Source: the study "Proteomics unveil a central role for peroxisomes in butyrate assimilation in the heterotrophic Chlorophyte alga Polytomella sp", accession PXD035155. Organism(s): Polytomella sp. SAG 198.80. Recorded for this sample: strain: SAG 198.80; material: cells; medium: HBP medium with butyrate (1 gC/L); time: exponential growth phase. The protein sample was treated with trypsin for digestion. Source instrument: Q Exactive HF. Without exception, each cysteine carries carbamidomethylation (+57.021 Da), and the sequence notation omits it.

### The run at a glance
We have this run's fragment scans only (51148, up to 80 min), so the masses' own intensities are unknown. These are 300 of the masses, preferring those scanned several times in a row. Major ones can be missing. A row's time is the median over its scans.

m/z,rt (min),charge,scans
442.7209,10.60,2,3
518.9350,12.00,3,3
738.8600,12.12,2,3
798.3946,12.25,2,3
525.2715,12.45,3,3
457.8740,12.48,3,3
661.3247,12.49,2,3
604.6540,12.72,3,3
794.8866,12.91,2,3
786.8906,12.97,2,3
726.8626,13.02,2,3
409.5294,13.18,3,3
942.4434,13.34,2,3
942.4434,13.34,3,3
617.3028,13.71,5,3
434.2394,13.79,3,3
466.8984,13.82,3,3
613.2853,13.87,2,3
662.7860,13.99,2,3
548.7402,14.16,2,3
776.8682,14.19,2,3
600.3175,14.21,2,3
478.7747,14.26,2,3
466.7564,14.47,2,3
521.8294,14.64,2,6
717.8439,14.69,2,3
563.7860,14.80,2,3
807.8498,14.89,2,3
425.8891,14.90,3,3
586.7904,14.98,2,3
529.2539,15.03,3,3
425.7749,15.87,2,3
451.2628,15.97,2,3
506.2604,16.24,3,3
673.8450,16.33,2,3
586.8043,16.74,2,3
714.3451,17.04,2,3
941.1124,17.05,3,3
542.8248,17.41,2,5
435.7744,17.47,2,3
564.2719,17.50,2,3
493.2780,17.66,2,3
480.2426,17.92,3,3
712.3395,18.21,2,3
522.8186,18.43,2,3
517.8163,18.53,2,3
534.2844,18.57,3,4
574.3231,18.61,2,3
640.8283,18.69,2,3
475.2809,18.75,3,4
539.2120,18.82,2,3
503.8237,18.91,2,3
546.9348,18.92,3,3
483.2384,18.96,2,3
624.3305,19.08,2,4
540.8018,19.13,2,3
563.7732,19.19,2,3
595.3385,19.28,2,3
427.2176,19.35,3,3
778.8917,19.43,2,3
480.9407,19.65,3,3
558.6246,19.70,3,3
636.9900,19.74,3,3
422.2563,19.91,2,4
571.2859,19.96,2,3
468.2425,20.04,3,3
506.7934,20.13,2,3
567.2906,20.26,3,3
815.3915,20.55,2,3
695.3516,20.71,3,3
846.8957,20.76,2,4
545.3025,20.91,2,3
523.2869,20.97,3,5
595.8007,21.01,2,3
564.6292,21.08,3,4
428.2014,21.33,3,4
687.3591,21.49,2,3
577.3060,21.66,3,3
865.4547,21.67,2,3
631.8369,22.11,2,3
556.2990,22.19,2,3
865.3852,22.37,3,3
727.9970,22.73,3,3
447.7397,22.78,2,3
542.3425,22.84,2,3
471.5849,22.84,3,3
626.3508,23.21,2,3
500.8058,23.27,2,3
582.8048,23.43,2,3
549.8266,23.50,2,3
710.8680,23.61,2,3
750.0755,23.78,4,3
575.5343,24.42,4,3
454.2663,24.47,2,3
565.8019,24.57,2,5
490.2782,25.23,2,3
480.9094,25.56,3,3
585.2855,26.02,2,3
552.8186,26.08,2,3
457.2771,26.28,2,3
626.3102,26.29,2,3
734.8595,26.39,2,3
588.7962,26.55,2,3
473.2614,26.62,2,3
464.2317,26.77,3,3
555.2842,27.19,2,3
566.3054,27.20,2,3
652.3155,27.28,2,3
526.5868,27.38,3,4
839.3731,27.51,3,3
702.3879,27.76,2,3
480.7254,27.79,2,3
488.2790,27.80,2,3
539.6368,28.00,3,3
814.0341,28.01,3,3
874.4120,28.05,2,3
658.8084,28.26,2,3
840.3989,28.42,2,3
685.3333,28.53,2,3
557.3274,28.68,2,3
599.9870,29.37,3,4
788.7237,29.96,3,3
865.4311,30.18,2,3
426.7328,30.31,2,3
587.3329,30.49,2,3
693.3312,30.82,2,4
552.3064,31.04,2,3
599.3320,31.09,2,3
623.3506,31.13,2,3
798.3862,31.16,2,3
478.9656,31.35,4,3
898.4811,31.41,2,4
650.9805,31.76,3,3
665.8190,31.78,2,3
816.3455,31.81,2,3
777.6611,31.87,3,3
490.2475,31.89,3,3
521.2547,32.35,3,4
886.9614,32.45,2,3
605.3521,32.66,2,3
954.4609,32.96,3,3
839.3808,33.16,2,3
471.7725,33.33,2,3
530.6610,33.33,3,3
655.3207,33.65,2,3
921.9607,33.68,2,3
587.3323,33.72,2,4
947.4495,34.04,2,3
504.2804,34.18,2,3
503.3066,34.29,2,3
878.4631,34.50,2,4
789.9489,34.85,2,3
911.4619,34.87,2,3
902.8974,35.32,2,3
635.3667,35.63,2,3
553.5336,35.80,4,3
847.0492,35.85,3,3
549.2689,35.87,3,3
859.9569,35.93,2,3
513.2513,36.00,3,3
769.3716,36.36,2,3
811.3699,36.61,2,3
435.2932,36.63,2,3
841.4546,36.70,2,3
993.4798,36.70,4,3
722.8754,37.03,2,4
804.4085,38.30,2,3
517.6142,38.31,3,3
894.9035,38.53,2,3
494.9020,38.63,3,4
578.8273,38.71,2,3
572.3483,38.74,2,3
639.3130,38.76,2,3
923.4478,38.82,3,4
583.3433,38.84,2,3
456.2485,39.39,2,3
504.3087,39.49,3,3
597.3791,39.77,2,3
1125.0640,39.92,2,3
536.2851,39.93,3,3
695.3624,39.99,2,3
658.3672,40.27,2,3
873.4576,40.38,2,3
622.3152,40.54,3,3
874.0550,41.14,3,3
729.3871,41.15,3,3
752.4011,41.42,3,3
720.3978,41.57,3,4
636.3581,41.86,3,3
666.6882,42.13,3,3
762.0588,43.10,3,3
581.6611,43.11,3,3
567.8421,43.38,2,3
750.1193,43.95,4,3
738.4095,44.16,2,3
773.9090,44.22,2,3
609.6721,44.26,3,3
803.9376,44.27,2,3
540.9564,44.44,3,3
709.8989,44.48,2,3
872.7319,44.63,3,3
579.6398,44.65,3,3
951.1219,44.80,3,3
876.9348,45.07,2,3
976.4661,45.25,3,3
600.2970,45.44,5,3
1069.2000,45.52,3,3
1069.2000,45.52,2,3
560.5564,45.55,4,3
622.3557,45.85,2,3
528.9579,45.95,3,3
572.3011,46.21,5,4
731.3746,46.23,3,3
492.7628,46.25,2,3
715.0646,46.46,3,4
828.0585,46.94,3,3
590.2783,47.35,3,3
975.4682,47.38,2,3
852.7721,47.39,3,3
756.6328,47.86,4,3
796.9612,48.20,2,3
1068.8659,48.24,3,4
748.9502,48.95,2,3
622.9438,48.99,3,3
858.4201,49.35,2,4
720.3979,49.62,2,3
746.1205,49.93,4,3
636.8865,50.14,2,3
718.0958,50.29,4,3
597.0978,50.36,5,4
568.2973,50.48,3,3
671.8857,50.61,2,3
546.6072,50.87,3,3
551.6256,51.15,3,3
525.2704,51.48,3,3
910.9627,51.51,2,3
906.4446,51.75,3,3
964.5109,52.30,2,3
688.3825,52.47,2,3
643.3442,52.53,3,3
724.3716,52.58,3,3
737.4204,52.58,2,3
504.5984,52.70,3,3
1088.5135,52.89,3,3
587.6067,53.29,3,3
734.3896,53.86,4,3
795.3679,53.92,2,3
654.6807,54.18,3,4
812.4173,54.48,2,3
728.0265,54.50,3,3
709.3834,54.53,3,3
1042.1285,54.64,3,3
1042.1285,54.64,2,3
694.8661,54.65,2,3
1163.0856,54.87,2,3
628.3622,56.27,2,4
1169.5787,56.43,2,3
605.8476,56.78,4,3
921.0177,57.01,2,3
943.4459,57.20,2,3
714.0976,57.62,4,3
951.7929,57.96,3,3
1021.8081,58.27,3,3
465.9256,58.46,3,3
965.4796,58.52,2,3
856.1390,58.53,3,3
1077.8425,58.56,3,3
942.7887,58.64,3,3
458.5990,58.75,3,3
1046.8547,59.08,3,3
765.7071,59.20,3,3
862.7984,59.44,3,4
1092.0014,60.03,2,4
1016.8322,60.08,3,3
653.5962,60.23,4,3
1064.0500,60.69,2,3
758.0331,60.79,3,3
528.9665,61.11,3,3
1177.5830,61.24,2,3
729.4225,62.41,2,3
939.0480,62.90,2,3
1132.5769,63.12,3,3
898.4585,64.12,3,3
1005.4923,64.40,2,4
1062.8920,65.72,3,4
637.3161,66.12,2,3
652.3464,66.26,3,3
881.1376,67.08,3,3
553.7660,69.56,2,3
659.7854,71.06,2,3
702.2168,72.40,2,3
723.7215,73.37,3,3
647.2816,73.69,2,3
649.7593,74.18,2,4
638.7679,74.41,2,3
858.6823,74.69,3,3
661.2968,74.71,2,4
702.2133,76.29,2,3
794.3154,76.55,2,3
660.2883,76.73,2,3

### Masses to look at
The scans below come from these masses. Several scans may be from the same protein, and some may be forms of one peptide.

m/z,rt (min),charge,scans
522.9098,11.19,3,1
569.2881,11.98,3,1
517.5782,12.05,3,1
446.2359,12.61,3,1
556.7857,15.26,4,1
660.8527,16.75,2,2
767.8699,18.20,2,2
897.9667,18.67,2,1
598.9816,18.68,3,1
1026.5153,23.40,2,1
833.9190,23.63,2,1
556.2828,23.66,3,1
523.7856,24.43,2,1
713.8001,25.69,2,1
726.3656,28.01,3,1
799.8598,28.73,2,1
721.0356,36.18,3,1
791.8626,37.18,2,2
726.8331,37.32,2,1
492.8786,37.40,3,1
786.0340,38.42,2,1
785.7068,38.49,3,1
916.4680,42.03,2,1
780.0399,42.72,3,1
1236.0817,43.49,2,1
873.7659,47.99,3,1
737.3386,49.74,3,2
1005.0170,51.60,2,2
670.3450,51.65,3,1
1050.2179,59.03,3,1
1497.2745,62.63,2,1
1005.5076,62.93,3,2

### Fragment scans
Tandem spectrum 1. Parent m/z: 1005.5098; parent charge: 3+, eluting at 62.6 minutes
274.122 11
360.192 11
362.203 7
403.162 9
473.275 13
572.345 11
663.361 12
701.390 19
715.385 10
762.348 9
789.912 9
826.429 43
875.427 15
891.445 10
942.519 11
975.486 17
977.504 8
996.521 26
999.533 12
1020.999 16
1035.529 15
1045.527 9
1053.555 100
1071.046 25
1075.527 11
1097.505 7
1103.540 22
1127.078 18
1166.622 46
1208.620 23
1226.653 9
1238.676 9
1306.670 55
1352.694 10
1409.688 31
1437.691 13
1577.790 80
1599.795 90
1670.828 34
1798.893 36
Peak annotations: b2 at 274.122 | internal-PVY at 360.192 | y3 at 362.203 | b3 at 403.162 | internal-PVYL at 473.275 | internal-PVYLV at 572.345 | y6 at 663.361 | b6 at 762.348 | y7 at 826.429 | b7 at 875.427 | y17-NH3²⁺ at 891.445 | y9 at 996.521 | y19²⁺ at 1020.999 | y10-H2O at 1035.529 | y10 at 1053.555 | b9 at 1103.540 | y21²⁺ at 1127.078 | y11 at 1166.622 | y22²⁺ at 1208.620 | y24²⁺ at 1306.670 | y15 at 1599.795 | y16 at 1670.828 | y17 at 1798.893
Rank 1: LCEPVYLVEIQAPENALGGIYSTLNTK, carrying a sodium ion in place of a proton (+21.982 Da) at an undetermined site [probable, 90%]
Protein: Elongation factor Tu, chloroplastic (PPAR00522_LOCUS3207, A0A6U0UDS7, Polytomella parva)

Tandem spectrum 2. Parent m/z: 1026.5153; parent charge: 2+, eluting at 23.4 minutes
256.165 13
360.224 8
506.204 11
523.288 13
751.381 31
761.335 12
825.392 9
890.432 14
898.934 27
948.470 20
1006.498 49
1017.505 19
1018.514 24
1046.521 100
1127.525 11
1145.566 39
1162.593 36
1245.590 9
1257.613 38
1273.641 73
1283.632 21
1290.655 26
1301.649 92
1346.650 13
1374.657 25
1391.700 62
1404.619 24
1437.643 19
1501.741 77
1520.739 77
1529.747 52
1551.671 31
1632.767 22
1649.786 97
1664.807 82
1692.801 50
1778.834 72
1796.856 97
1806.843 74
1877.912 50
Peak annotations: b3 at 256.165 | y3 at 360.224 | internal-PMYN at 506.204 | y4 at 523.288 | y6 at 751.381 | y14²⁺ at 825.392 | b8 at 890.432 | y15²⁺ at 898.934 | y16²⁺ at 948.470 | y9 at 1006.498 | p-H2O²⁺ at 1017.505 | b9 at 1046.521 | y10-NH3 at 1145.566 | y10 at 1162.593 | y11-NH3 at 1273.641 | b12-H2O at 1283.632 | y11 at 1290.655 | b12 at 1301.649 | y12-NH3 at 1374.657 | y12 at 1391.700 | a14 at 1501.741 | y13 at 1520.739 | b14 at 1529.747 | y14-NH3 at 1632.767 | y14 at 1649.786 | a15 at 1664.807 | b15 at 1692.801 | y15-H2O at 1778.834 | y15 at 1796.856 | b16 at 1806.843 | y16-H2O at 1877.912
Rank 1: GVVFEETQRPGTPMYNVK [confident, 99%]
Protein: Elongation factor Tu, chloroplastic (PPAR00522_LOCUS3207, A0A6U0UDS7, Polytomella parva)

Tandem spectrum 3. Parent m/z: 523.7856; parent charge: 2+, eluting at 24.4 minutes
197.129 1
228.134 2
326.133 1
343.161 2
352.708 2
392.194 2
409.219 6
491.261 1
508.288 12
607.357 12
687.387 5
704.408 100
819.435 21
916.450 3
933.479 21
Peak annotations: internal-PV at 197.129 | b2 at 228.134 | b3-NH3 at 326.133 | b3 at 343.161 | y6²⁺ at 352.708 | y3-NH3 at 392.194 | y3 at 409.219 | y4-NH3 at 491.261 | y4 at 508.288 | y5 at 607.357 | y6-NH3 at 687.387 | y6 at 704.408 | y7 at 819.435 | y8-NH3 at 916.450 | y8 at 933.479
Rank 1: INDPVVSFR [confident, 99%]
Protein: Elongation factor Tu, chloroplastic (PPAR00522_LOCUS3207, A0A6U0UDS7, Polytomella parva)

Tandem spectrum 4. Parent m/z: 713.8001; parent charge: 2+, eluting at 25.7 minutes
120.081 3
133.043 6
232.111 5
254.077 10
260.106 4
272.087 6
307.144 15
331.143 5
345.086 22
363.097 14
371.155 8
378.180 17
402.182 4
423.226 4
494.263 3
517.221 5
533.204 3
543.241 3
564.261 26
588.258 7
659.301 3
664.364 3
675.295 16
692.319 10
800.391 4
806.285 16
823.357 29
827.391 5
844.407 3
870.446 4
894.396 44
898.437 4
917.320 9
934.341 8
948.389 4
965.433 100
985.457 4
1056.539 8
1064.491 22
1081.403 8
Peak annotations: imm(C(cam)) at 133.043 | internal-CV-CO at 232.111 | internal-CV at 260.106 | y2 at 307.144 | internal-CVA at 331.143 | b3-H2O at 345.086 | b3 at 363.097 | y3 at 378.180 | internal-CVAA at 402.182 | internal-AMQW at 517.221 | b5 at 533.204 | y4 at 564.261 | y5-NH3 at 675.295 | y5 at 692.319 | y6 at 823.357 | y7 at 894.396 | y8 at 965.433
Rank 1: DSCVAAMQWACK [confident, 99%]
Protein: Elongation factor Tu, chloroplastic (PPAR00522_LOCUS3207, A0A6U0UDS7, Polytomella parva)

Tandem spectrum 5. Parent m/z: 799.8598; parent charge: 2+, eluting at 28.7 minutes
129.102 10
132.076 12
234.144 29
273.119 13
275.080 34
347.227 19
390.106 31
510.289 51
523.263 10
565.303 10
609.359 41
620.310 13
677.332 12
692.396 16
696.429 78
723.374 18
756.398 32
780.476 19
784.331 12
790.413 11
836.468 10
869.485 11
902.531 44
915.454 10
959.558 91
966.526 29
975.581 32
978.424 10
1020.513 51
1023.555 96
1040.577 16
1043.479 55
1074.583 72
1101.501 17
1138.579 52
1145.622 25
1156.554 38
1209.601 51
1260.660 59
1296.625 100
Peak annotations: y1-H2O at 129.102 | y2 at 234.144 | b2 at 275.080 | y3 at 347.227 | b3 at 390.106 | y4 at 510.289 | y5 at 609.359 | internal-PLM[Oxidation]VY at 620.310 | y6-CH4SO at 692.396 | y6 at 756.398 | y7 at 869.485 | y8-CH4SO at 902.531 | y9-CH4SO at 959.558 | y8 at 966.526 | y9 at 1023.555 | y10-CH4SO at 1074.583 | y10 at 1138.579 | y11-CH4SO at 1145.622 | y11 at 1209.601
Rank 1: NCDADGPLM[Oxidation]VYISK [confident, 99%]
Protein: Elongation factor Tu, chloroplastic (PPAR00522_LOCUS3207, A0A6U0UDS7, Polytomella parva)

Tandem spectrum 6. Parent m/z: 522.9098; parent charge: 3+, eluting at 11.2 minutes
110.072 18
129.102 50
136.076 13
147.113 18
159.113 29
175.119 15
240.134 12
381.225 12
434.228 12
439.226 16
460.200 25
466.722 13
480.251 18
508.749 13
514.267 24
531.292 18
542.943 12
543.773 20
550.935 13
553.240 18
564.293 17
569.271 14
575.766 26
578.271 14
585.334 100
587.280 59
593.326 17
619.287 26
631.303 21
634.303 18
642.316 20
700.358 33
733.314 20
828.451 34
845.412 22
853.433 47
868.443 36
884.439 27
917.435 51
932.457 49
Peak annotations: imm(H) at 110.072 | y1-H2O at 129.102 | y1 at 147.113 | y8²⁺ at 466.722 | y4 at 480.251 | y10²⁺ at 575.766 | y11-CH4SO²⁺ at 587.280 | y5 at 593.326 | y11²⁺ at 619.287 | y7 at 845.412 | y8 at 932.457
Rank 1: ETVSAM[Oxidation]SDHIVM[Oxidation]SK [confident, 99%]
Protein: Elongation factor Tu, chloroplastic (PPAR00522_LOCUS3207, A0A6U0UDS7, Polytomella parva)

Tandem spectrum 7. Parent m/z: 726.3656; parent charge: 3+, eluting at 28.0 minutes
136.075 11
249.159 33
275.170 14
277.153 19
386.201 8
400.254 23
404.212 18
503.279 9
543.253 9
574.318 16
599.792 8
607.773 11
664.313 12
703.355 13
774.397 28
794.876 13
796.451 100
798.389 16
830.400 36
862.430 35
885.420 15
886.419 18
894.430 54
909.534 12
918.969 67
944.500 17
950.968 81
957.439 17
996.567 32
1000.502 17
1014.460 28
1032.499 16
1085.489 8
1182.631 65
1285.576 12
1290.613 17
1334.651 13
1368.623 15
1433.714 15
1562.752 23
Peak annotations: imm(Y) at 136.075 | a2 at 249.159 | y3 at 275.170 | b2 at 277.153 | y4-H2O at 386.201 | y4 at 404.212 | y5 at 503.279 | y6 at 574.318 | y7 at 703.355 | y8 at 774.397 | y15²⁺ at 794.876 | y16²⁺ at 830.400 | y17-CH4SO²⁺ at 862.430 | y17-H2O²⁺ at 885.420 | y17²⁺ at 894.430 | y18-CH4SO²⁺ at 918.969 | y10 at 944.500 | y18²⁺ at 950.968 | y19-CH4SO²⁺ at 1000.502 | y19²⁺ at 1032.499 | b11 at 1290.613
Rank 1: LYIQARPM[Oxidation]EDGLAEAVEAGK [confident, 99%]
Protein: Elongation factor Tu, chloroplastic (PPAR00522_LOCUS3207, A0A6U0UDS7, Polytomella parva)

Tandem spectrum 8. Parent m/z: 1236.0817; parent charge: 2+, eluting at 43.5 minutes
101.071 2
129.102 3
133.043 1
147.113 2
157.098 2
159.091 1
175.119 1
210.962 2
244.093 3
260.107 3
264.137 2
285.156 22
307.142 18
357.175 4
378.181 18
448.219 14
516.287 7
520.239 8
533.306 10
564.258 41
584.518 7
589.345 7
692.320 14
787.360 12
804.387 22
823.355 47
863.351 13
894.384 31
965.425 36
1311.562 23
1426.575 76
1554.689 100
Against scan 4, this peptide measures about 1044.56 Da heavier. Recurring here: scan 4's y2, y3, y4, y5, y6, y7 and y8.
Peak annotations: imm(Q) at 101.071 | a2 at 129.102 | imm(C(cam)) at 133.043 | y1 at 147.113 | b2 at 157.098 | imm(W) at 159.091 | internal-NE at 244.093 | internal-CV at 260.107 | b3 at 285.156 | y2 at 307.142 | internal-LNE at 357.175 | y3 at 378.181 | b4 at 448.219 | internal-YLNE at 520.239 | y4 at 564.258 | y5 at 692.320 | b7-NH3 at 787.360 | b7 at 804.387 | y6 at 823.355 | y7 at 894.384 | y8 at 965.425 | y11 at 1311.562 | y12 at 1426.575 | y13 at 1554.689
Rank 1: GVQYLNEIKDSCVAAMQWACK [confident, 99%]
Protein: Elongation factor Tu, chloroplastic (PPAR00522_LOCUS3207, A0A6U0UDS7, Polytomella parva)

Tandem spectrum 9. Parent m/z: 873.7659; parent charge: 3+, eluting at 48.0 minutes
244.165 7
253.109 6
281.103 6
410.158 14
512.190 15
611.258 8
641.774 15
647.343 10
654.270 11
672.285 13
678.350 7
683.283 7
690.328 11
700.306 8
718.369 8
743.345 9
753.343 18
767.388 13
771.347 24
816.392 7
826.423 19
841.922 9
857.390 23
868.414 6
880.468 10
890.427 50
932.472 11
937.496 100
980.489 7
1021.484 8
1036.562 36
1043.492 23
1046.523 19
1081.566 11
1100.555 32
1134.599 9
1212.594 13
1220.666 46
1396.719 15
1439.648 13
Peak annotations: b6-H2O at 654.270 | b6 at 672.285 | b7-H2O at 753.343 | y6 at 767.388 | b7 at 771.347 | b8 at 868.414 | y7 at 880.468 | y8 at 937.496 | y9 at 1036.562 | y11 at 1220.666
Rank 1: QEAVEDVPCGNTVALVGLDQYITK [probable, 90%]
Protein: Elongation factor Tu, chloroplastic (PPAR00522_LOCUS3207, A0A6U0UDS7, Polytomella parva)

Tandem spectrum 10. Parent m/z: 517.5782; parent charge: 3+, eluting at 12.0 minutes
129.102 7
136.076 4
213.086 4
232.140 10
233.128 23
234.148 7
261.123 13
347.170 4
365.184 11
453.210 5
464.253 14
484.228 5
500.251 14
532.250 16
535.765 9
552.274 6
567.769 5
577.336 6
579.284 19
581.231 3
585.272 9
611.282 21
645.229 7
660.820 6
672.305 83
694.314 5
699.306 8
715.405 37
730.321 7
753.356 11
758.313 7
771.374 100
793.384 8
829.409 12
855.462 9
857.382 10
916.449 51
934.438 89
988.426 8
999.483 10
Compared with scan 6, the neutral mass is about 15.99 Da lighter. Moved by the same mass, divided by the ion's charge: that scan's y4 to 464.253, y5 to 577.336, y7 to 829.409, y8 to 916.449, y10²⁺ to 567.769.
Peak annotations: y1-H2O at 129.102 | b2-H2O at 213.086 | y2 at 234.148 | y3-H2O at 347.170 | y3 at 365.184 | internal-SDHI at 453.210 | y4 at 464.253 | y9-CH4SO²⁺ at 500.251 | y9²⁺ at 532.250 | y10-CH4SO²⁺ at 535.765 | y10²⁺ at 567.769 | y5 at 577.336 | y11-CH4SO²⁺ at 579.284 | y11²⁺ at 611.282 | y12²⁺ at 660.820 | y7 at 829.409 | y8 at 916.449
Rank 1: ETVSAM[Oxidation]SDHIVMSK [confident, 99%]
Protein: Elongation factor Tu, chloroplastic (PPAR00522_LOCUS3207, A0A6U0UDS7, Polytomella parva)

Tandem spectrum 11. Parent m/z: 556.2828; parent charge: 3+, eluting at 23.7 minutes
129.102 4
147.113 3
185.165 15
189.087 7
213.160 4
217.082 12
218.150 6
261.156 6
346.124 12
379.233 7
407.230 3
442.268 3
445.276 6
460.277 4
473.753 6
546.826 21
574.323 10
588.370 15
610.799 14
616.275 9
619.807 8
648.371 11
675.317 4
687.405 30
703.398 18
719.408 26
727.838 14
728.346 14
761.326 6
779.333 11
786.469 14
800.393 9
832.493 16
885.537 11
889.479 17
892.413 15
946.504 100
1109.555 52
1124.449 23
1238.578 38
Peak annotations: y1-H2O at 129.102 | y1 at 147.113 | a2 at 185.165 | internal-SE-CO at 189.087 | b2 at 213.160 | internal-SE at 217.082 | y2 at 218.150 | internal-SEE at 346.124 | y4-H2O at 442.268 | y4 at 460.277 | y8²⁺ at 473.753 | y5 at 588.370 | y10-H2O²⁺ at 610.799 | y10²⁺ at 619.807 | y11-H2O²⁺ at 675.317 | y6 at 703.398 | y12²⁺ at 727.838 | y12²⁺ iso1 at 728.346 | y7 at 889.479 | y8 at 946.504 | y9 at 1109.555
Rank 1: VLSEEYGWDKEIAK [confident, 99%]
Protein: Elongation factor Tu, chloroplastic (PPAR00522_LOCUS3207, A0A6U0UDS7, Polytomella parva)
Likely interfering peptide: QPVVLEAINK, 2+, precursor 555.83. Ions: y2 at 261.156 | y4 at 445.276 | y5 at 574.323 | y6 at 687.405 | y7 at 786.469 | y8 at 885.537

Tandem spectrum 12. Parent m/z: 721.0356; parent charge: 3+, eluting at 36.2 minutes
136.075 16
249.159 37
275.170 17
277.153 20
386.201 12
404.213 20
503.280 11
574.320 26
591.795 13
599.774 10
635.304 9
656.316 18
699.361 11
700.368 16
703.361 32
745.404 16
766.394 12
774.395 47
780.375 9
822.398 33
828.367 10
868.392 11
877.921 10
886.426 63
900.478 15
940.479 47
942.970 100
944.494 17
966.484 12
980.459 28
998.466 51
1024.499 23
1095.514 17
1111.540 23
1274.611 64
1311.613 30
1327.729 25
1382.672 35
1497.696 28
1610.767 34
Against scan 7, the neutral mass is about 15.99 Da lighter. The peaks in common include scan 7's b2, y3, y4, y5, y6, y7, y8 and y10. Shifted by that mass, divided by the ion's charge: scan 7's b11 to 1274.611, y16²⁺ to 822.398, y17²⁺ to 886.426, y18²⁺ to 942.970, y19²⁺ to 1024.499.
Peak annotations: imm(Y) at 136.075 | a2 at 249.159 | y3 at 275.170 | b2 at 277.153 | y4-H2O at 386.201 | y4 at 404.213 | y5 at 503.280 | y6 at 574.320 | y7 at 703.361 | y8 at 774.395 | y16²⁺ at 822.398 | y17-NH3²⁺ at 877.921 | y17²⁺ at 886.426 | y18²⁺ at 942.970 | y10 at 944.494 | y19²⁺ at 1024.499 | b11 at 1274.611
Rank 1: LYIQARPMEDGLAEAVEAGK [confident, 99%]
Protein: Elongation factor Tu, chloroplastic (PPAR00522_LOCUS3207, A0A6U0UDS7, Polytomella parva)

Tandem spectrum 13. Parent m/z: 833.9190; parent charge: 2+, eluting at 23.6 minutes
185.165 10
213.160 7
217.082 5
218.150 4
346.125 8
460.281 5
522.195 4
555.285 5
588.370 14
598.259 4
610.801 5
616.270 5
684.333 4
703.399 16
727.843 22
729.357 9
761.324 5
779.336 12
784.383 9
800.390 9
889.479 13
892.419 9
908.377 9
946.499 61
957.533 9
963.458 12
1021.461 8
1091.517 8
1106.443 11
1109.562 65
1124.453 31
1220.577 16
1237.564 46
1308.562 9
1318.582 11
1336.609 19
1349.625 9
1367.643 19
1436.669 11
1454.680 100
The same neutral mass as scan 11, at another charge and at about the same time. Shared peaks include that scan's y2, y4, y5, y6, y7, y8, y9 and y12²⁺.
Peak annotations: a2 at 185.165 | b2 at 213.160 | internal-SE at 217.082 | y2 at 218.150 | internal-SEE at 346.125 | y4 at 460.281 | internal-YGWD at 522.195 | y9²⁺ at 555.285 | y5 at 588.370 | y10-H2O²⁺ at 610.801 | y11²⁺ at 684.333 | y6 at 703.399 | y12²⁺ at 727.843 | y13²⁺ at 784.383 | y7 at 889.479 | y8 at 946.499 | y9 at 1109.562 | b11 at 1336.609 | y11 at 1367.643 | y12-H2O at 1436.669 | y12 at 1454.680
Rank 1: VLSEEYGWDKEIAK [confident, 99%]
Protein: Elongation factor Tu, chloroplastic (PPAR00522_LOCUS3207, A0A6U0UDS7, Polytomella parva)

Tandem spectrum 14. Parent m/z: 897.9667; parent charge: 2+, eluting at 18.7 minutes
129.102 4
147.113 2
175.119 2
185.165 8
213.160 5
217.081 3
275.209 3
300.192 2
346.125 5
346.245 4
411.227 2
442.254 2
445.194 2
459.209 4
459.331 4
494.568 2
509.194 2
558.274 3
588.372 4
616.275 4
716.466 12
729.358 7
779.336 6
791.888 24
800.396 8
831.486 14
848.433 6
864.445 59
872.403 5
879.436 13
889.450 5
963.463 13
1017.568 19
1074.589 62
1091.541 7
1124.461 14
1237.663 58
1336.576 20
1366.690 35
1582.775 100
Compared with scan 11, the neutral mass is about 128.09 Da heavier. Recurring here: that scan's b2 and y1. Moved by the same mass: that scan's y2 to 346.245 (y3 here), y4 to 588.372 (y5 here), y5 to 716.466 (y6 here), y6 to 831.486 (y7 here), y7 to 1017.568 (y8 here).
Peak annotations: y1-H2O at 129.102 | y1 at 147.113 | a2 at 185.165 | b2 at 213.160 | internal-SE at 217.081 | y2 at 275.209 | b3 at 300.192 | internal-SEE at 346.125 | y3 at 346.245 | b4-H2O at 411.227 | internal-LSEE at 459.209 | y4 at 459.331 | b5 at 558.274 | y5 at 588.372 | y6 at 716.466 | y13²⁺ at 791.888 | y7 at 831.486 | y14²⁺ at 848.433 | p-NH3²⁺ at 889.450 | y8 at 1017.568 | y9 at 1074.589 | y10 at 1237.663 | y11 at 1366.690 | y13 at 1582.775
Rank 1: VLSEEYGWDKEIAKK [confident, 99%]
Protein: Elongation factor Tu, chloroplastic (PPAR00522_LOCUS3207, A0A6U0UDS7, Polytomella parva)

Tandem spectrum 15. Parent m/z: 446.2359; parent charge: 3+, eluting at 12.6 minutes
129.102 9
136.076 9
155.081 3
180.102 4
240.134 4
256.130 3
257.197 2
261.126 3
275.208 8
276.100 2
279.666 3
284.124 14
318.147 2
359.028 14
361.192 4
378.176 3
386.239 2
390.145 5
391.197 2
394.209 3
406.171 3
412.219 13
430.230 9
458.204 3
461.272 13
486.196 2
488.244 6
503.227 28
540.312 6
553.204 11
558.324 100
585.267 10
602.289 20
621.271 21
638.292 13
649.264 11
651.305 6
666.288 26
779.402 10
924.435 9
Peak annotations: y1-H2O at 129.102 | imm(Y) at 136.076 | internal-PG at 155.081 | y2-H2O at 257.197 | b2 at 261.126 | y2 at 275.208 | internal-M[Oxidation]GA at 276.100 | y5²⁺ at 279.666 | internal-PGE at 284.124 | b3 at 318.147 | y3-H2O at 386.239 | internal-M[Oxidation]GAN at 390.145 | internal-NYI at 391.197 | internal-GANY at 406.171 | internal-PGEK at 412.219 | y4 at 461.272 | b5 at 503.227 | y5-H2O at 540.312 | y5 at 558.324 | b6-CH4SO at 602.289 | a6 at 638.292 | b6-NH3 at 649.264 | b6 at 666.288
Rank 1: IM[Oxidation]GANYIPGEKK [confident, 99%]
Protein: Elongation factor Tu, chloroplastic (PPAR00522_LOCUS3207, A0A6U0UDS7, Polytomella parva)

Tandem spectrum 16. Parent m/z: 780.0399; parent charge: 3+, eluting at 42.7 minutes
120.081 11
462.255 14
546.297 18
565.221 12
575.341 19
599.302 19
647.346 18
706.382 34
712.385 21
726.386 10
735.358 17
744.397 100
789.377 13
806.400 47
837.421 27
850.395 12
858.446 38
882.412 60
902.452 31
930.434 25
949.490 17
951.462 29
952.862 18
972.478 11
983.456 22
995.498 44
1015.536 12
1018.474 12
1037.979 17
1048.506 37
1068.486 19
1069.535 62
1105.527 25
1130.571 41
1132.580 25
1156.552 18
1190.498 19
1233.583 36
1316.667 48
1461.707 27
Peak annotations: imm(F) at 120.081 | y4 at 462.255 | internal-WCFA at 565.221 | y5 at 575.341 | y6 at 706.382 | b5 at 735.358 | b6-NH3 at 789.377 | b6 at 806.400 | y7 at 837.421 | b16-NH3²⁺ at 930.434 | y8 at 951.462 | b8 at 1018.474 | y9 at 1048.506 | y10 at 1105.527 | b10 at 1233.583
Rank 1: KIWCFAPDTNGPNMMIDVTK [confident, 99%]
Protein: Elongation factor Tu, chloroplastic (PPAR00522_LOCUS3207, A0A6U0UDS7, Polytomella parva)

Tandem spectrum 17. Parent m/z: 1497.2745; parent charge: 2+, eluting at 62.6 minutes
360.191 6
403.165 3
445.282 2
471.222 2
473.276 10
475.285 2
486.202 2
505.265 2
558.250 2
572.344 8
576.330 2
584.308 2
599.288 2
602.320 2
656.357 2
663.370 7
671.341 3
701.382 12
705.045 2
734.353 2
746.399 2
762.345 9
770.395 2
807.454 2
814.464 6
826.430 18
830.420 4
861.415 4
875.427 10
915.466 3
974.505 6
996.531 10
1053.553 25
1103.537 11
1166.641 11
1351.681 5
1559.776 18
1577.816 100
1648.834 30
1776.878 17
Peak annotations: internal-PVY at 360.191 | b3 at 403.165 | internal-PVYL at 473.276 | y4 at 475.285 | internal-CEPV at 486.202 | internal-YLVE at 505.265 | internal-PVYLV at 572.344 | y5 at 576.330 | b5 at 599.288 | y6 at 663.370 | internal-PVYLVE at 701.382 | a6 at 734.353 | b6 at 762.345 | y7 at 826.430 | b7 at 875.427 | b8 at 974.505 | y9 at 996.531 | y10 at 1053.553 | b9 at 1103.537 | y11 at 1166.641 | y25-NH3²⁺ at 1351.681 | y15-H2O at 1559.776 | y15 at 1577.816 | y16 at 1648.834 | y17 at 1776.878
Rank 1: LCEPVYLVEIQAPENALGGIYSTLNTK via the M+1 peak [confident, 99%]
Protein: Elongation factor Tu, chloroplastic (PPAR00522_LOCUS3207, A0A6U0UDS7, Polytomella parva)

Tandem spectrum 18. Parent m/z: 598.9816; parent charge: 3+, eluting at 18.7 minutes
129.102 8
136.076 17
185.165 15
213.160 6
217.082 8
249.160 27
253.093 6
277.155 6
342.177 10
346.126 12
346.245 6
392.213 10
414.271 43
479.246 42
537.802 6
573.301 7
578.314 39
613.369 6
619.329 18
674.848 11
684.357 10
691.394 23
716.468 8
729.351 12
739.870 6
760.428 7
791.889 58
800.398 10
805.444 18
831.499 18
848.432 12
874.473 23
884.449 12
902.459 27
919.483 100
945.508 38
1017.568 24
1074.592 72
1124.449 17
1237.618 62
The same neutral mass as scan 14, at another charge and at about the same time. Recurring here: that scan's b2, y3, y6, y7, y8, y9, y13²⁺ and y14²⁺.
Peak annotations: y1-H2O at 129.102 | imm(Y) at 136.076 | a2 at 185.165 | b2 at 213.160 | internal-SEE at 346.126 | y3 at 346.245 | y9²⁺ at 537.802 | y10²⁺ at 619.329 | y11-H2O²⁺ at 674.848 | y6 at 716.468 | y12-NH3²⁺ at 739.870 | y13²⁺ at 791.889 | y7 at 831.499 | y14²⁺ at 848.432 | y8 at 1017.568 | y9 at 1074.592
Rank 1: VLSEEYGWDKEIAKK [confident, 99%]
Protein: Elongation factor Tu, chloroplastic (PPAR00522_LOCUS3207, A0A6U0UDS7, Polytomella parva)

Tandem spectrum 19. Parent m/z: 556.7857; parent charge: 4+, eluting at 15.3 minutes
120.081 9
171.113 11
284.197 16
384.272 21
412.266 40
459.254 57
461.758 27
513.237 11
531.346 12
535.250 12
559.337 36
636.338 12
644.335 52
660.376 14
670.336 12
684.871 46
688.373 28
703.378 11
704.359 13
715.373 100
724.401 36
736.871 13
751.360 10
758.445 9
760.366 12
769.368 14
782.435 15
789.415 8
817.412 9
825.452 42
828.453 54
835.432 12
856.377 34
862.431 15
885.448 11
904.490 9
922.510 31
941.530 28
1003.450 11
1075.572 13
Peak annotations: imm(F) at 120.081 | a4 at 384.272 | b4 at 412.266 | b5 at 559.337 | b12-NH3²⁺ at 670.336 | b6 at 688.373 | y6-CH4SO at 703.378 | y12²⁺ at 704.359 | y13-NH3²⁺ at 760.366 | b7 at 817.412
Rank 1: RGVVFEETQRPGTPM[Oxidation]YNVK [possible, 60%]
Protein: Elongation factor Tu, chloroplastic (PPAR00522_LOCUS3207, A0A6U0UDS7, Polytomella parva), if the peptide is right

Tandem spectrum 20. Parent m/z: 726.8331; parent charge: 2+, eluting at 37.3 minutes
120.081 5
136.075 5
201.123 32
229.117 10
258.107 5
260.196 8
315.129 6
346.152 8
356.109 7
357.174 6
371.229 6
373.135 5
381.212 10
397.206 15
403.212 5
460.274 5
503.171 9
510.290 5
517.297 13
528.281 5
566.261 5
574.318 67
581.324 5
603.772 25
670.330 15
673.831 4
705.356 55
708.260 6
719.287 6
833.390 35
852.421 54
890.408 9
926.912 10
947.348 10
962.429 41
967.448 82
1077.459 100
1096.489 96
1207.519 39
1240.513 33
Peak annotations: imm(F) at 120.081 | a2 at 201.123 | b2 at 229.117 | internal-QE at 258.107 | y2 at 260.196 | internal-GGAE at 315.129 | b3 at 357.174 | y3-H2O at 371.229 | internal-QED at 373.135 | y4 at 460.274 | y5 at 517.297 | y6 at 574.318 | y11-H2O²⁺ at 603.772 | y7 at 705.356 | y8 at 852.421 | y9 at 967.448 | y10 at 1096.489 | y11-NH3 at 1207.519
Rank 1: DLQEDFMGGAELK [confident, 99%]
Protein: Elongation factor Tu, chloroplastic (PPAR00522_LOCUS3207, A0A6U0UDS7, Polytomella parva)

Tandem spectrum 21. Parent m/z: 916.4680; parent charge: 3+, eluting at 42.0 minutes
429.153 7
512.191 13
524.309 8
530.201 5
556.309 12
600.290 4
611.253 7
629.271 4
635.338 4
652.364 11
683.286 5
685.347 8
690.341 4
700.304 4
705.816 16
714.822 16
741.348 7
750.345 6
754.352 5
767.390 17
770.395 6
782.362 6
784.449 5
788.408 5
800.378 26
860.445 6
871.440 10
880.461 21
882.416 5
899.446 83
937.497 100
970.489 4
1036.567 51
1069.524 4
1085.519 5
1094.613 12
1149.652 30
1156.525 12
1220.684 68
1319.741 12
Compared with scan 9, the neutral mass is about 128.11 Da heavier. Shared peaks include that scan's y6, y7, y8, y9 and y11. Shifted by that mass: that scan's b6 to 800.378 (b7 here), b7 to 899.446 (b8 here).
Peak annotations: internal-PCGN at 429.153 | y4 at 524.309 | internal-PCGNT at 530.201 | b5 at 556.309 | internal-PCGNTV at 629.271 | y5-NH3 at 635.338 | y5 at 652.364 | b6 at 685.347 | b13-H2O²⁺ at 705.816 | b13²⁺ at 714.822 | y6 at 767.390 | b7-H2O at 782.362 | b7 at 800.378 | y7 at 880.461 | b8-NH3 at 882.416 | b8 at 899.446 | y8 at 937.497 | y9 at 1036.567 | y10 at 1149.652 | b10 at 1156.525 | y11 at 1220.684 | y12 at 1319.741
Rank 1: KQEAVEDVPCGNTVALVGLDQYITK [confident, 99%]
Protein: Elongation factor Tu, chloroplastic (PPAR00522_LOCUS3207, A0A6U0UDS7, Polytomella parva)

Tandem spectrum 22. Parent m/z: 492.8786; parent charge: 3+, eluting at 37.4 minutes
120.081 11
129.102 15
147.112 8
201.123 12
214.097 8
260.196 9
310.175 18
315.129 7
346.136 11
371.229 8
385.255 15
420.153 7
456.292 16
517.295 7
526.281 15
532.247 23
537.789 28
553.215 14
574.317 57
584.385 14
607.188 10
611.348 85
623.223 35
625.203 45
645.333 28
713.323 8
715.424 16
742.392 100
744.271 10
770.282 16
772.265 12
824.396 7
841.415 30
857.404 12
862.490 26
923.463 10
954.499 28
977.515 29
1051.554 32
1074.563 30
Against scan 20, this peptide measures about 23.96 Da heavier. Recurring here: scan 20's y2, y5 and y6.
Peak annotations: imm(F) at 120.081 | y1-H2O at 129.102 | y1 at 147.112 | y2 at 260.196 | y3-H2O at 371.229 | y5 at 517.295 | y6 at 574.317 | b5-H2O at 607.188 | b5 at 625.203 | a6 at 744.271 | b6 at 772.265
Rank 1: DLQEDFMGGAELK + an aluminium ion in place of three protons (+23.958 Da) (site open) [probable, 90%]
Protein: Elongation factor Tu, chloroplastic (PPAR00522_LOCUS3207, A0A6U0UDS7, Polytomella parva)

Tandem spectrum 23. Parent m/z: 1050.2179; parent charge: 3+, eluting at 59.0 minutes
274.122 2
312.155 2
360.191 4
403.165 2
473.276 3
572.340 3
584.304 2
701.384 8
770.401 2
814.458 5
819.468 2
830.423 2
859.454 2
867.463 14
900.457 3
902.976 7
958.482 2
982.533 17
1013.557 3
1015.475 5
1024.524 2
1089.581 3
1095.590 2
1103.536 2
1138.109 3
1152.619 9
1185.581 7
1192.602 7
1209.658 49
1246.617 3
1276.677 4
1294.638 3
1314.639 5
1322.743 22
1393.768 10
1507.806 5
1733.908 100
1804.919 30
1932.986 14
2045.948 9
Against scan 1, this peptide measures about 134.12 Da heavier. Shared peaks include scan 1's b2, b3 and b9. Shifted by that mass: that scan's y15 to 1733.908 (y16 here), y17 to 1932.986 (y18 here).
Peak annotations: b2 at 274.122 | internal-PVY at 360.191 | b3 at 403.165 | internal-PVYL at 473.276 | internal-PVYLV at 572.340 | internal-PVYLVE at 701.384 | y7 at 819.468 | y16²⁺ at 867.463 | y17²⁺ at 902.976 | y18-NH3²⁺ at 958.482 | y8 at 982.533 | b9 at 1103.536 | y10 at 1152.619 | y11 at 1209.658 | y12 at 1322.743 | y13 at 1393.768 | y14 at 1507.806 | y16 at 1733.908 | y18 at 1932.986
Rank 1: LCEPVYLVEIQAPENALGGIYSTLNTKR [probable, 90%]
Protein: Elongation factor Tu, chloroplastic (PPAR00522_LOCUS3207, A0A6U0UDS7, Polytomella parva)

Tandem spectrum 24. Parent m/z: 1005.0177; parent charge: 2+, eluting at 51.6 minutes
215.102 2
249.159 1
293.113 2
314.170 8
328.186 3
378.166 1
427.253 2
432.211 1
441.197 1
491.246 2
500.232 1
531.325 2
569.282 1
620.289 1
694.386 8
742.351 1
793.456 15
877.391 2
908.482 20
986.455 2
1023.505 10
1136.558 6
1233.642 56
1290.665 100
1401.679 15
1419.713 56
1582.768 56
Peak annotations: b2 at 215.102 | internal-YE at 293.113 | b3 at 314.170 | internal-DVL at 328.186 | internal-DVY at 378.166 | b4 at 427.253 | internal-PLDD at 441.197 | internal-DVLY at 491.246 | y5 at 531.325 | y6 at 694.386 | y7 at 793.456 | y8 at 908.482 | y9 at 1023.505 | y11 at 1233.642 | y12 at 1290.665 | y13 at 1419.713 | y14 at 1582.768
Rank 1: VDVLYEGPLDDVYATAIR [confident, 99%]
Protein: Elongation factor Tu, chloroplastic (PPAR00522_LOCUS3207, A0A6U0UDS7, Polytomella parva)

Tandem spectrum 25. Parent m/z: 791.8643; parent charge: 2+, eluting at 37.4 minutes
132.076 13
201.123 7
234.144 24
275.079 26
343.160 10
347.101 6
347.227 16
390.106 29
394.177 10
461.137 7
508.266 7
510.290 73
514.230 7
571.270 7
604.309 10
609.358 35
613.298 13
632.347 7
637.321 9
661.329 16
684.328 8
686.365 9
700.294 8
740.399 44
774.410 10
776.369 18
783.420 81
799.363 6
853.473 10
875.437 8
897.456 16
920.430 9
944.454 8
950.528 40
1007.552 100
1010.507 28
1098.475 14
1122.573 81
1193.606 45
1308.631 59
Relative to scan 5, this peptide measures about 15.99 Da lighter. Recurring here: that scan's b2, b3, y2, y3, y4 and y5. Moved by the same mass: that scan's y6 to 740.399, y8 to 950.528, y9 to 1007.552, y10 to 1122.573, y11 to 1193.606.
Peak annotations: internal-IS at 201.123 | y2 at 234.144 | b2 at 275.079 | internal-CDA at 347.101 | y3 at 347.227 | b3 at 390.106 | internal-MVY at 394.177 | b4 at 461.137 | y4 at 510.290 | internal-PLMVY at 604.309 | y5 at 609.358 | y6 at 740.399 | y7 at 853.473 | y8 at 950.528 | y9 at 1007.552 | y10 at 1122.573 | y11 at 1193.606 | y12 at 1308.631
Rank 1: NCDADGPLMVYISK [confident, 99%]
Protein: Elongation factor Tu, chloroplastic (PPAR00522_LOCUS3207, A0A6U0UDS7, Polytomella parva)

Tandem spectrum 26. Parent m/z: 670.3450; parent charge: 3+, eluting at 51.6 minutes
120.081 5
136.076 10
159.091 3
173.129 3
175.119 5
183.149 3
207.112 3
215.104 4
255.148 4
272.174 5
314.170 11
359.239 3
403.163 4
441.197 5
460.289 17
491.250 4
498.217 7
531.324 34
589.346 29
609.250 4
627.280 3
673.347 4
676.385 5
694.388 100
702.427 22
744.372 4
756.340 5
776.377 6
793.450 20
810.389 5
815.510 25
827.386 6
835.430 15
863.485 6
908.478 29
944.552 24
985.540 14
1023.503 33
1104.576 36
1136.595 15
Same neutral mass as scan 24, in a different charge state and at about the same time. Shared peaks include scan 24's b2, b3, y5, y6, y7, y8 and y9.
Peak annotations: imm(Y) at 136.076 | y1 at 175.119 | b2 at 215.104 | b3 at 314.170 | y3 at 359.239 | internal-PLDD at 441.197 | y4 at 460.289 | internal-DVLY at 491.250 | y5 at 531.324 | y6-H2O at 676.385 | y6 at 694.388 | b7 at 776.377 | y7 at 793.450 | y8 at 908.478 | y9 at 1023.503 | y10 at 1136.595
Rank 1: VDVLYEGPLDDVYATAIR [confident, 99%]
Protein: Elongation factor Tu, chloroplastic (PPAR00522_LOCUS3207, A0A6U0UDS7, Polytomella parva)

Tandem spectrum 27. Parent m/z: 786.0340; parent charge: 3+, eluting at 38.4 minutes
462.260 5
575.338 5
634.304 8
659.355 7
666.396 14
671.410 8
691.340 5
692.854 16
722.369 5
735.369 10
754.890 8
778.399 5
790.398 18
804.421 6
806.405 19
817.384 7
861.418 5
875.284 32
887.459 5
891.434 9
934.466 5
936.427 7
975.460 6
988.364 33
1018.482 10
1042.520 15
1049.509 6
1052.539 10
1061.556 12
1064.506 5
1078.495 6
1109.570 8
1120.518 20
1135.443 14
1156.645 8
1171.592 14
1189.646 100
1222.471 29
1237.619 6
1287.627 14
Peak annotations: y4 at 462.260 | y5 at 575.338 | y6 at 722.369 | b5 at 735.369 | b6 at 806.405 | b8 at 1018.482 | y9 at 1064.506
Rank 1: KIWCFAPDTN[Deamidated]GPNMM[Oxidation]IDVTK via the M+1 peak [probable, 85%]
Protein: Elongation factor Tu, chloroplastic (PPAR00522_LOCUS3207, A0A6U0UDS7, Polytomella parva)

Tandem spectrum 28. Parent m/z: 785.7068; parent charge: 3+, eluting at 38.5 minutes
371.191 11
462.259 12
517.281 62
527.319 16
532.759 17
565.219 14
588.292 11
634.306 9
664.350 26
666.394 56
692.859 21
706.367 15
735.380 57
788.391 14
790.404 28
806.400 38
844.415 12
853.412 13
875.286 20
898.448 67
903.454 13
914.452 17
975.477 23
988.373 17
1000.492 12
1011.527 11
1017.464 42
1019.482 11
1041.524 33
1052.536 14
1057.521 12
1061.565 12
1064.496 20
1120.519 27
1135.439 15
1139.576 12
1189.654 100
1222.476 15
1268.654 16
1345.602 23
Peak annotations: y4 at 462.259 | y9²⁺ at 532.759 | b4 at 588.292 | y6 at 706.367 | b6-H2O at 788.391 | b6 at 806.400 | y7 at 853.412 | b7 at 903.454 | y9 at 1064.496
Rank 1: KIWCFAPDTNGPNM[Oxidation]MIDVTK via the M+1 peak [likely, 70%]; alternatively KIWCFAPDTN[Deamidated]GPNM[Oxidation]MIDVTK [unlikely, 10%]; alternatively KIWCFAPDTNGPNMM[Oxidation]IDVTK via the M+1 peak [unlikely, 10%]
Protein: Elongation factor Tu, chloroplastic (PPAR00522_LOCUS3207, A0A6U0UDS7, Polytomella parva)

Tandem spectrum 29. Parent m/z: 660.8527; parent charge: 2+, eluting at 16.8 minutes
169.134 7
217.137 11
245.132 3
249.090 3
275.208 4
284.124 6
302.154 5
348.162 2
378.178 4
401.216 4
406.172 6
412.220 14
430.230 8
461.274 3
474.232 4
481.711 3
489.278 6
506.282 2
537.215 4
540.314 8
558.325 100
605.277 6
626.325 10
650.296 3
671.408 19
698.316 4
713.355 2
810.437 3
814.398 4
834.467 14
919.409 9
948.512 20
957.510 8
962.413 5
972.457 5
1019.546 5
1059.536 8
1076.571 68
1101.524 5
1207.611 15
Relative to scan 15, this peptide measures about 16.00 Da lighter. Recurring here: scan 15's y2, y4 and y5. Shifted by that mass: scan 15's b2 to 245.132, b3 to 302.154, b6 to 650.296.
Peak annotations: a2 at 217.137 | b2 at 245.132 | y2 at 275.208 | internal-PGE at 284.124 | b3 at 302.154 | internal-GANY at 406.172 | internal-PGEK at 412.220 | y4 at 461.274 | y5-H2O at 540.314 | y5 at 558.325 | b6 at 650.296 | y6 at 671.408 | y7 at 834.467 | y8 at 948.512 | y9 at 1019.546 | y10-NH3 at 1059.536 | y10 at 1076.571 | y11 at 1207.611
Rank 1: IMGANYIPGEKK [confident, 99%]
Protein: Elongation factor Tu, chloroplastic (PPAR00522_LOCUS3207, A0A6U0UDS7, Polytomella parva)

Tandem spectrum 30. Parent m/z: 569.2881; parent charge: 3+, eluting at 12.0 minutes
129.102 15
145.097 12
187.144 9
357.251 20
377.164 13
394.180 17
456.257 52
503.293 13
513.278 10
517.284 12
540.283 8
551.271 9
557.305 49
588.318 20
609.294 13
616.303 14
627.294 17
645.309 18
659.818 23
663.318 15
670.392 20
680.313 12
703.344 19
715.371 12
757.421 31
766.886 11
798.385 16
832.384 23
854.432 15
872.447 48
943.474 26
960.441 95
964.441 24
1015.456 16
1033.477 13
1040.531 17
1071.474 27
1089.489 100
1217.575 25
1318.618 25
Peak annotations: y1-H2O at 129.102 | a2 at 145.097 | y3 at 357.251 | y4 at 517.284 | y5 at 588.318 | y11²⁺ at 609.294 | y12²⁺ at 659.818 | y6 at 703.344 | y14²⁺ at 766.886 | y7 at 832.384 | y9 at 960.441 | y10-H2O at 1071.474 | y10 at 1089.489 | y11 at 1217.575 | y12 at 1318.618
Rank 1: TATITKEGAEDACPLK via the M+1 peak [confident, 99%]
Protein: Elongation factor Tu, chloroplastic (PPAR00522_LOCUS3207, A0A6U0UDS7, Polytomella parva)

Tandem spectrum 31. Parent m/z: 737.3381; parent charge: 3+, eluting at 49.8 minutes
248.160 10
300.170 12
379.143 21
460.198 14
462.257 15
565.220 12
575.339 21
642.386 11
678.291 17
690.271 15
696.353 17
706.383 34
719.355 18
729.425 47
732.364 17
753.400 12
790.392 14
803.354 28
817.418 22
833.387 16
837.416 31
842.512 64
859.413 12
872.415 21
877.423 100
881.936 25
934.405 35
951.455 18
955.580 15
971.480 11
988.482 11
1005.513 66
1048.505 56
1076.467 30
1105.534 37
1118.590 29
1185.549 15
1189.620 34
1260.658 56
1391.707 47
Compared with scan 16, this peptide measures about 128.11 Da lighter. Shared peaks include that scan's y4, y5, y6, y7, y8, y9 and y10.
Peak annotations: y2 at 248.160 | b2 at 300.170 | internal-CFA at 379.143 | b3 at 460.198 | y4 at 462.257 | internal-WCFA at 565.220 | y5 at 575.339 | y6 at 706.383 | y7 at 837.416 | y8 at 951.455 | y9 at 1048.505 | y10 at 1105.534
Rank 1: IWCFAPDTNGPNMMIDVTK [confident, 99%]
Protein: Elongation factor Tu, chloroplastic (PPAR00522_LOCUS3207, A0A6U0UDS7, Polytomella parva)

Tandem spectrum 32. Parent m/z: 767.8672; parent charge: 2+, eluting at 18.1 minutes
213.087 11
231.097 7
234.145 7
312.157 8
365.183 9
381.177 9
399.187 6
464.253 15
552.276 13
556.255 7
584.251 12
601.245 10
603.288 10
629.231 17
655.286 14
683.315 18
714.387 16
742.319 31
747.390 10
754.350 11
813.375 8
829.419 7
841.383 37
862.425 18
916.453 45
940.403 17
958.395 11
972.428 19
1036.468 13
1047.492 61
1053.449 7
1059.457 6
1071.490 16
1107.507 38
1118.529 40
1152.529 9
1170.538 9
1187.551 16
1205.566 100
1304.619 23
Against scan 10, this peptide measures about 15.99 Da lighter. The peaks in common include scan 10's y2, y3, y4, y7 and y8. Shifted by that mass, divided by the ion's charge: that scan's y11²⁺ to 603.288.
Peak annotations: b2-H2O at 213.087 | b2 at 231.097 | y2 at 234.145 | b3-H2O at 312.157 | y3 at 365.183 | b4-H2O at 399.187 | y4 at 464.253 | y11²⁺ at 603.288 | y6 at 714.387 | y7 at 829.419 | y8 at 916.453 | b9 at 958.395 | y9 at 1047.492 | b10-H2O at 1053.449 | b10 at 1071.490 | y10 at 1118.529 | b11-H2O at 1152.529 | b11 at 1170.538 | y11-H2O at 1187.551 | y11 at 1205.566 | y12 at 1304.619
Rank 1: ETVSAMSDHIVMSK [confident, 99%]
Protein: Elongation factor Tu, chloroplastic (PPAR00522_LOCUS3207, A0A6U0UDS7, Polytomella parva)

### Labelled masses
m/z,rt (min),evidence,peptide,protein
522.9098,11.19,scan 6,ETVSAM[Oxidation]SDHIVM[Oxidation]SK,"Elongation factor Tu, chloroplastic (A0A6U0UDS7)"
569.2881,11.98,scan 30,TATITKEGAEDACPLK via the M+1 peak,"Elongation factor Tu, chloroplastic (A0A6U0UDS7)"
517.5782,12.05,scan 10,ETVSAM[Oxidation]SDHIVMSK,"Elongation factor Tu, chloroplastic (A0A6U0UDS7)"
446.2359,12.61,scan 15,IM[Oxidation]GANYIPGEKK,"Elongation factor Tu, chloroplastic (A0A6U0UDS7)"
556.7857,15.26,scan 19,RGVVFEETQRPGTPM[Oxidation]YNVK (uncertain),"Elongation factor Tu, chloroplastic (A0A6U0UDS7), if the peptide is right"
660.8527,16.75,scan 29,IMGANYIPGEKK,"Elongation factor Tu, chloroplastic (A0A6U0UDS7)"
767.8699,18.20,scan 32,ETVSAMSDHIVMSK,"Elongation factor Tu, chloroplastic (A0A6U0UDS7)"
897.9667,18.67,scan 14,VLSEEYGWDKEIAKK,"Elongation factor Tu, chloroplastic (A0A6U0UDS7)"
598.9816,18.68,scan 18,VLSEEYGWDKEIAKK,"Elongation factor Tu, chloroplastic (A0A6U0UDS7)"
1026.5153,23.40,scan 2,GVVFEETQRPGTPMYNVK,"Elongation factor Tu, chloroplastic (A0A6U0UDS7)"
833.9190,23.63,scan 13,VLSEEYGWDKEIAK,"Elongation factor Tu, chloroplastic (A0A6U0UDS7)"
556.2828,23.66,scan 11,VLSEEYGWDKEIAK,"Elongation factor Tu, chloroplastic (A0A6U0UDS7)"
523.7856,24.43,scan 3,INDPVVSFR,"Elongation factor Tu, chloroplastic (A0A6U0UDS7)"
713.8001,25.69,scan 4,DSCVAAMQWACK,"Elongation factor Tu, chloroplastic (A0A6U0UDS7)"
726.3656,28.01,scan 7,LYIQARPM[Oxidation]EDGLAEAVEAGK,"Elongation factor Tu, chloroplastic (A0A6U0UDS7)"
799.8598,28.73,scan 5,NCDADGPLM[Oxidation]VYISK,"Elongation factor Tu, chloroplastic (A0A6U0UDS7)"
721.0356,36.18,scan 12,LYIQARPMEDGLAEAVEAGK,"Elongation factor Tu, chloroplastic (A0A6U0UDS7)"
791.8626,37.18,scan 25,NCDADGPLMVYISK,"Elongation factor Tu, chloroplastic (A0A6U0UDS7)"
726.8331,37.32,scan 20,DLQEDFMGGAELK,"Elongation factor Tu, chloroplastic (A0A6U0UDS7)"
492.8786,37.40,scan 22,DLQEDFMGGAELK with an aluminium ion in place of three protons (+23.958 Da) (unlocalised),"Elongation factor Tu, chloroplastic (A0A6U0UDS7)"
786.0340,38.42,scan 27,KIWCFAPDTN[Deamidated]GPNMM[Oxidation]IDVTK via the M+1 peak,"Elongation factor Tu, chloroplastic (A0A6U0UDS7)"
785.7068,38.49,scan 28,KIWCFAPDTNGPNM[Oxidation]MIDVTK via the M+1 peak (modification uncertain),"Elongation factor Tu, chloroplastic (A0A6U0UDS7)"
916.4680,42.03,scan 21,KQEAVEDVPCGNTVALVGLDQYITK,"Elongation factor Tu, chloroplastic (A0A6U0UDS7)"
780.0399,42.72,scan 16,KIWCFAPDTNGPNMMIDVTK,"Elongation factor Tu, chloroplastic (A0A6U0UDS7)"
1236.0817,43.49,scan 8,GVQYLNEIKDSCVAAMQWACK,"Elongation factor Tu, chloroplastic (A0A6U0UDS7)"
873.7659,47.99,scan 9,QEAVEDVPCGNTVALVGLDQYITK,"Elongation factor Tu, chloroplastic (A0A6U0UDS7)"
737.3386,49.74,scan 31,IWCFAPDTNGPNMMIDVTK,"Elongation factor Tu, chloroplastic (A0A6U0UDS7)"
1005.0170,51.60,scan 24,VDVLYEGPLDDVYATAIR,"Elongation factor Tu, chloroplastic (A0A6U0UDS7)"
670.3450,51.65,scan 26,VDVLYEGPLDDVYATAIR,"Elongation factor Tu, chloroplastic (A0A6U0UDS7)"
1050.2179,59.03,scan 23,LCEPVYLVEIQAPENALGGIYSTLNTKR,"Elongation factor Tu, chloroplastic (A0A6U0UDS7)"
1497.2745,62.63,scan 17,LCEPVYLVEIQAPENALGGIYSTLNTK via the M+1 peak,"Elongation factor Tu, chloroplastic (A0A6U0UDS7)"
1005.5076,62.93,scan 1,LCEPVYLVEIQAPENALGGIYSTLNTK + a sodium ion in place of a proton (+21.982 Da) (site open),"Elongation factor Tu, chloroplastic (A0A6U0UDS7)"

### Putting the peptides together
- Scans 1, 2, 3, 4, 5, 6, 7, 8, 9, 10, 11, 12, 13, 14, 15, 16, 17, 18, 20, 21, 22, 23, 24, 25, 26, 27, 28, 29, 30, 31 and 32: 19 peptides of Elongation factor Tu, chloroplastic (PPAR00522_LOCUS3207, A0A6U0UDS7, Polytomella parva). These scans cover residues 353-384, 413-424, 441-481, 546-581, 589-608, 621-675 and 727-772 of its 845 residues. Scan 19 may belong here too.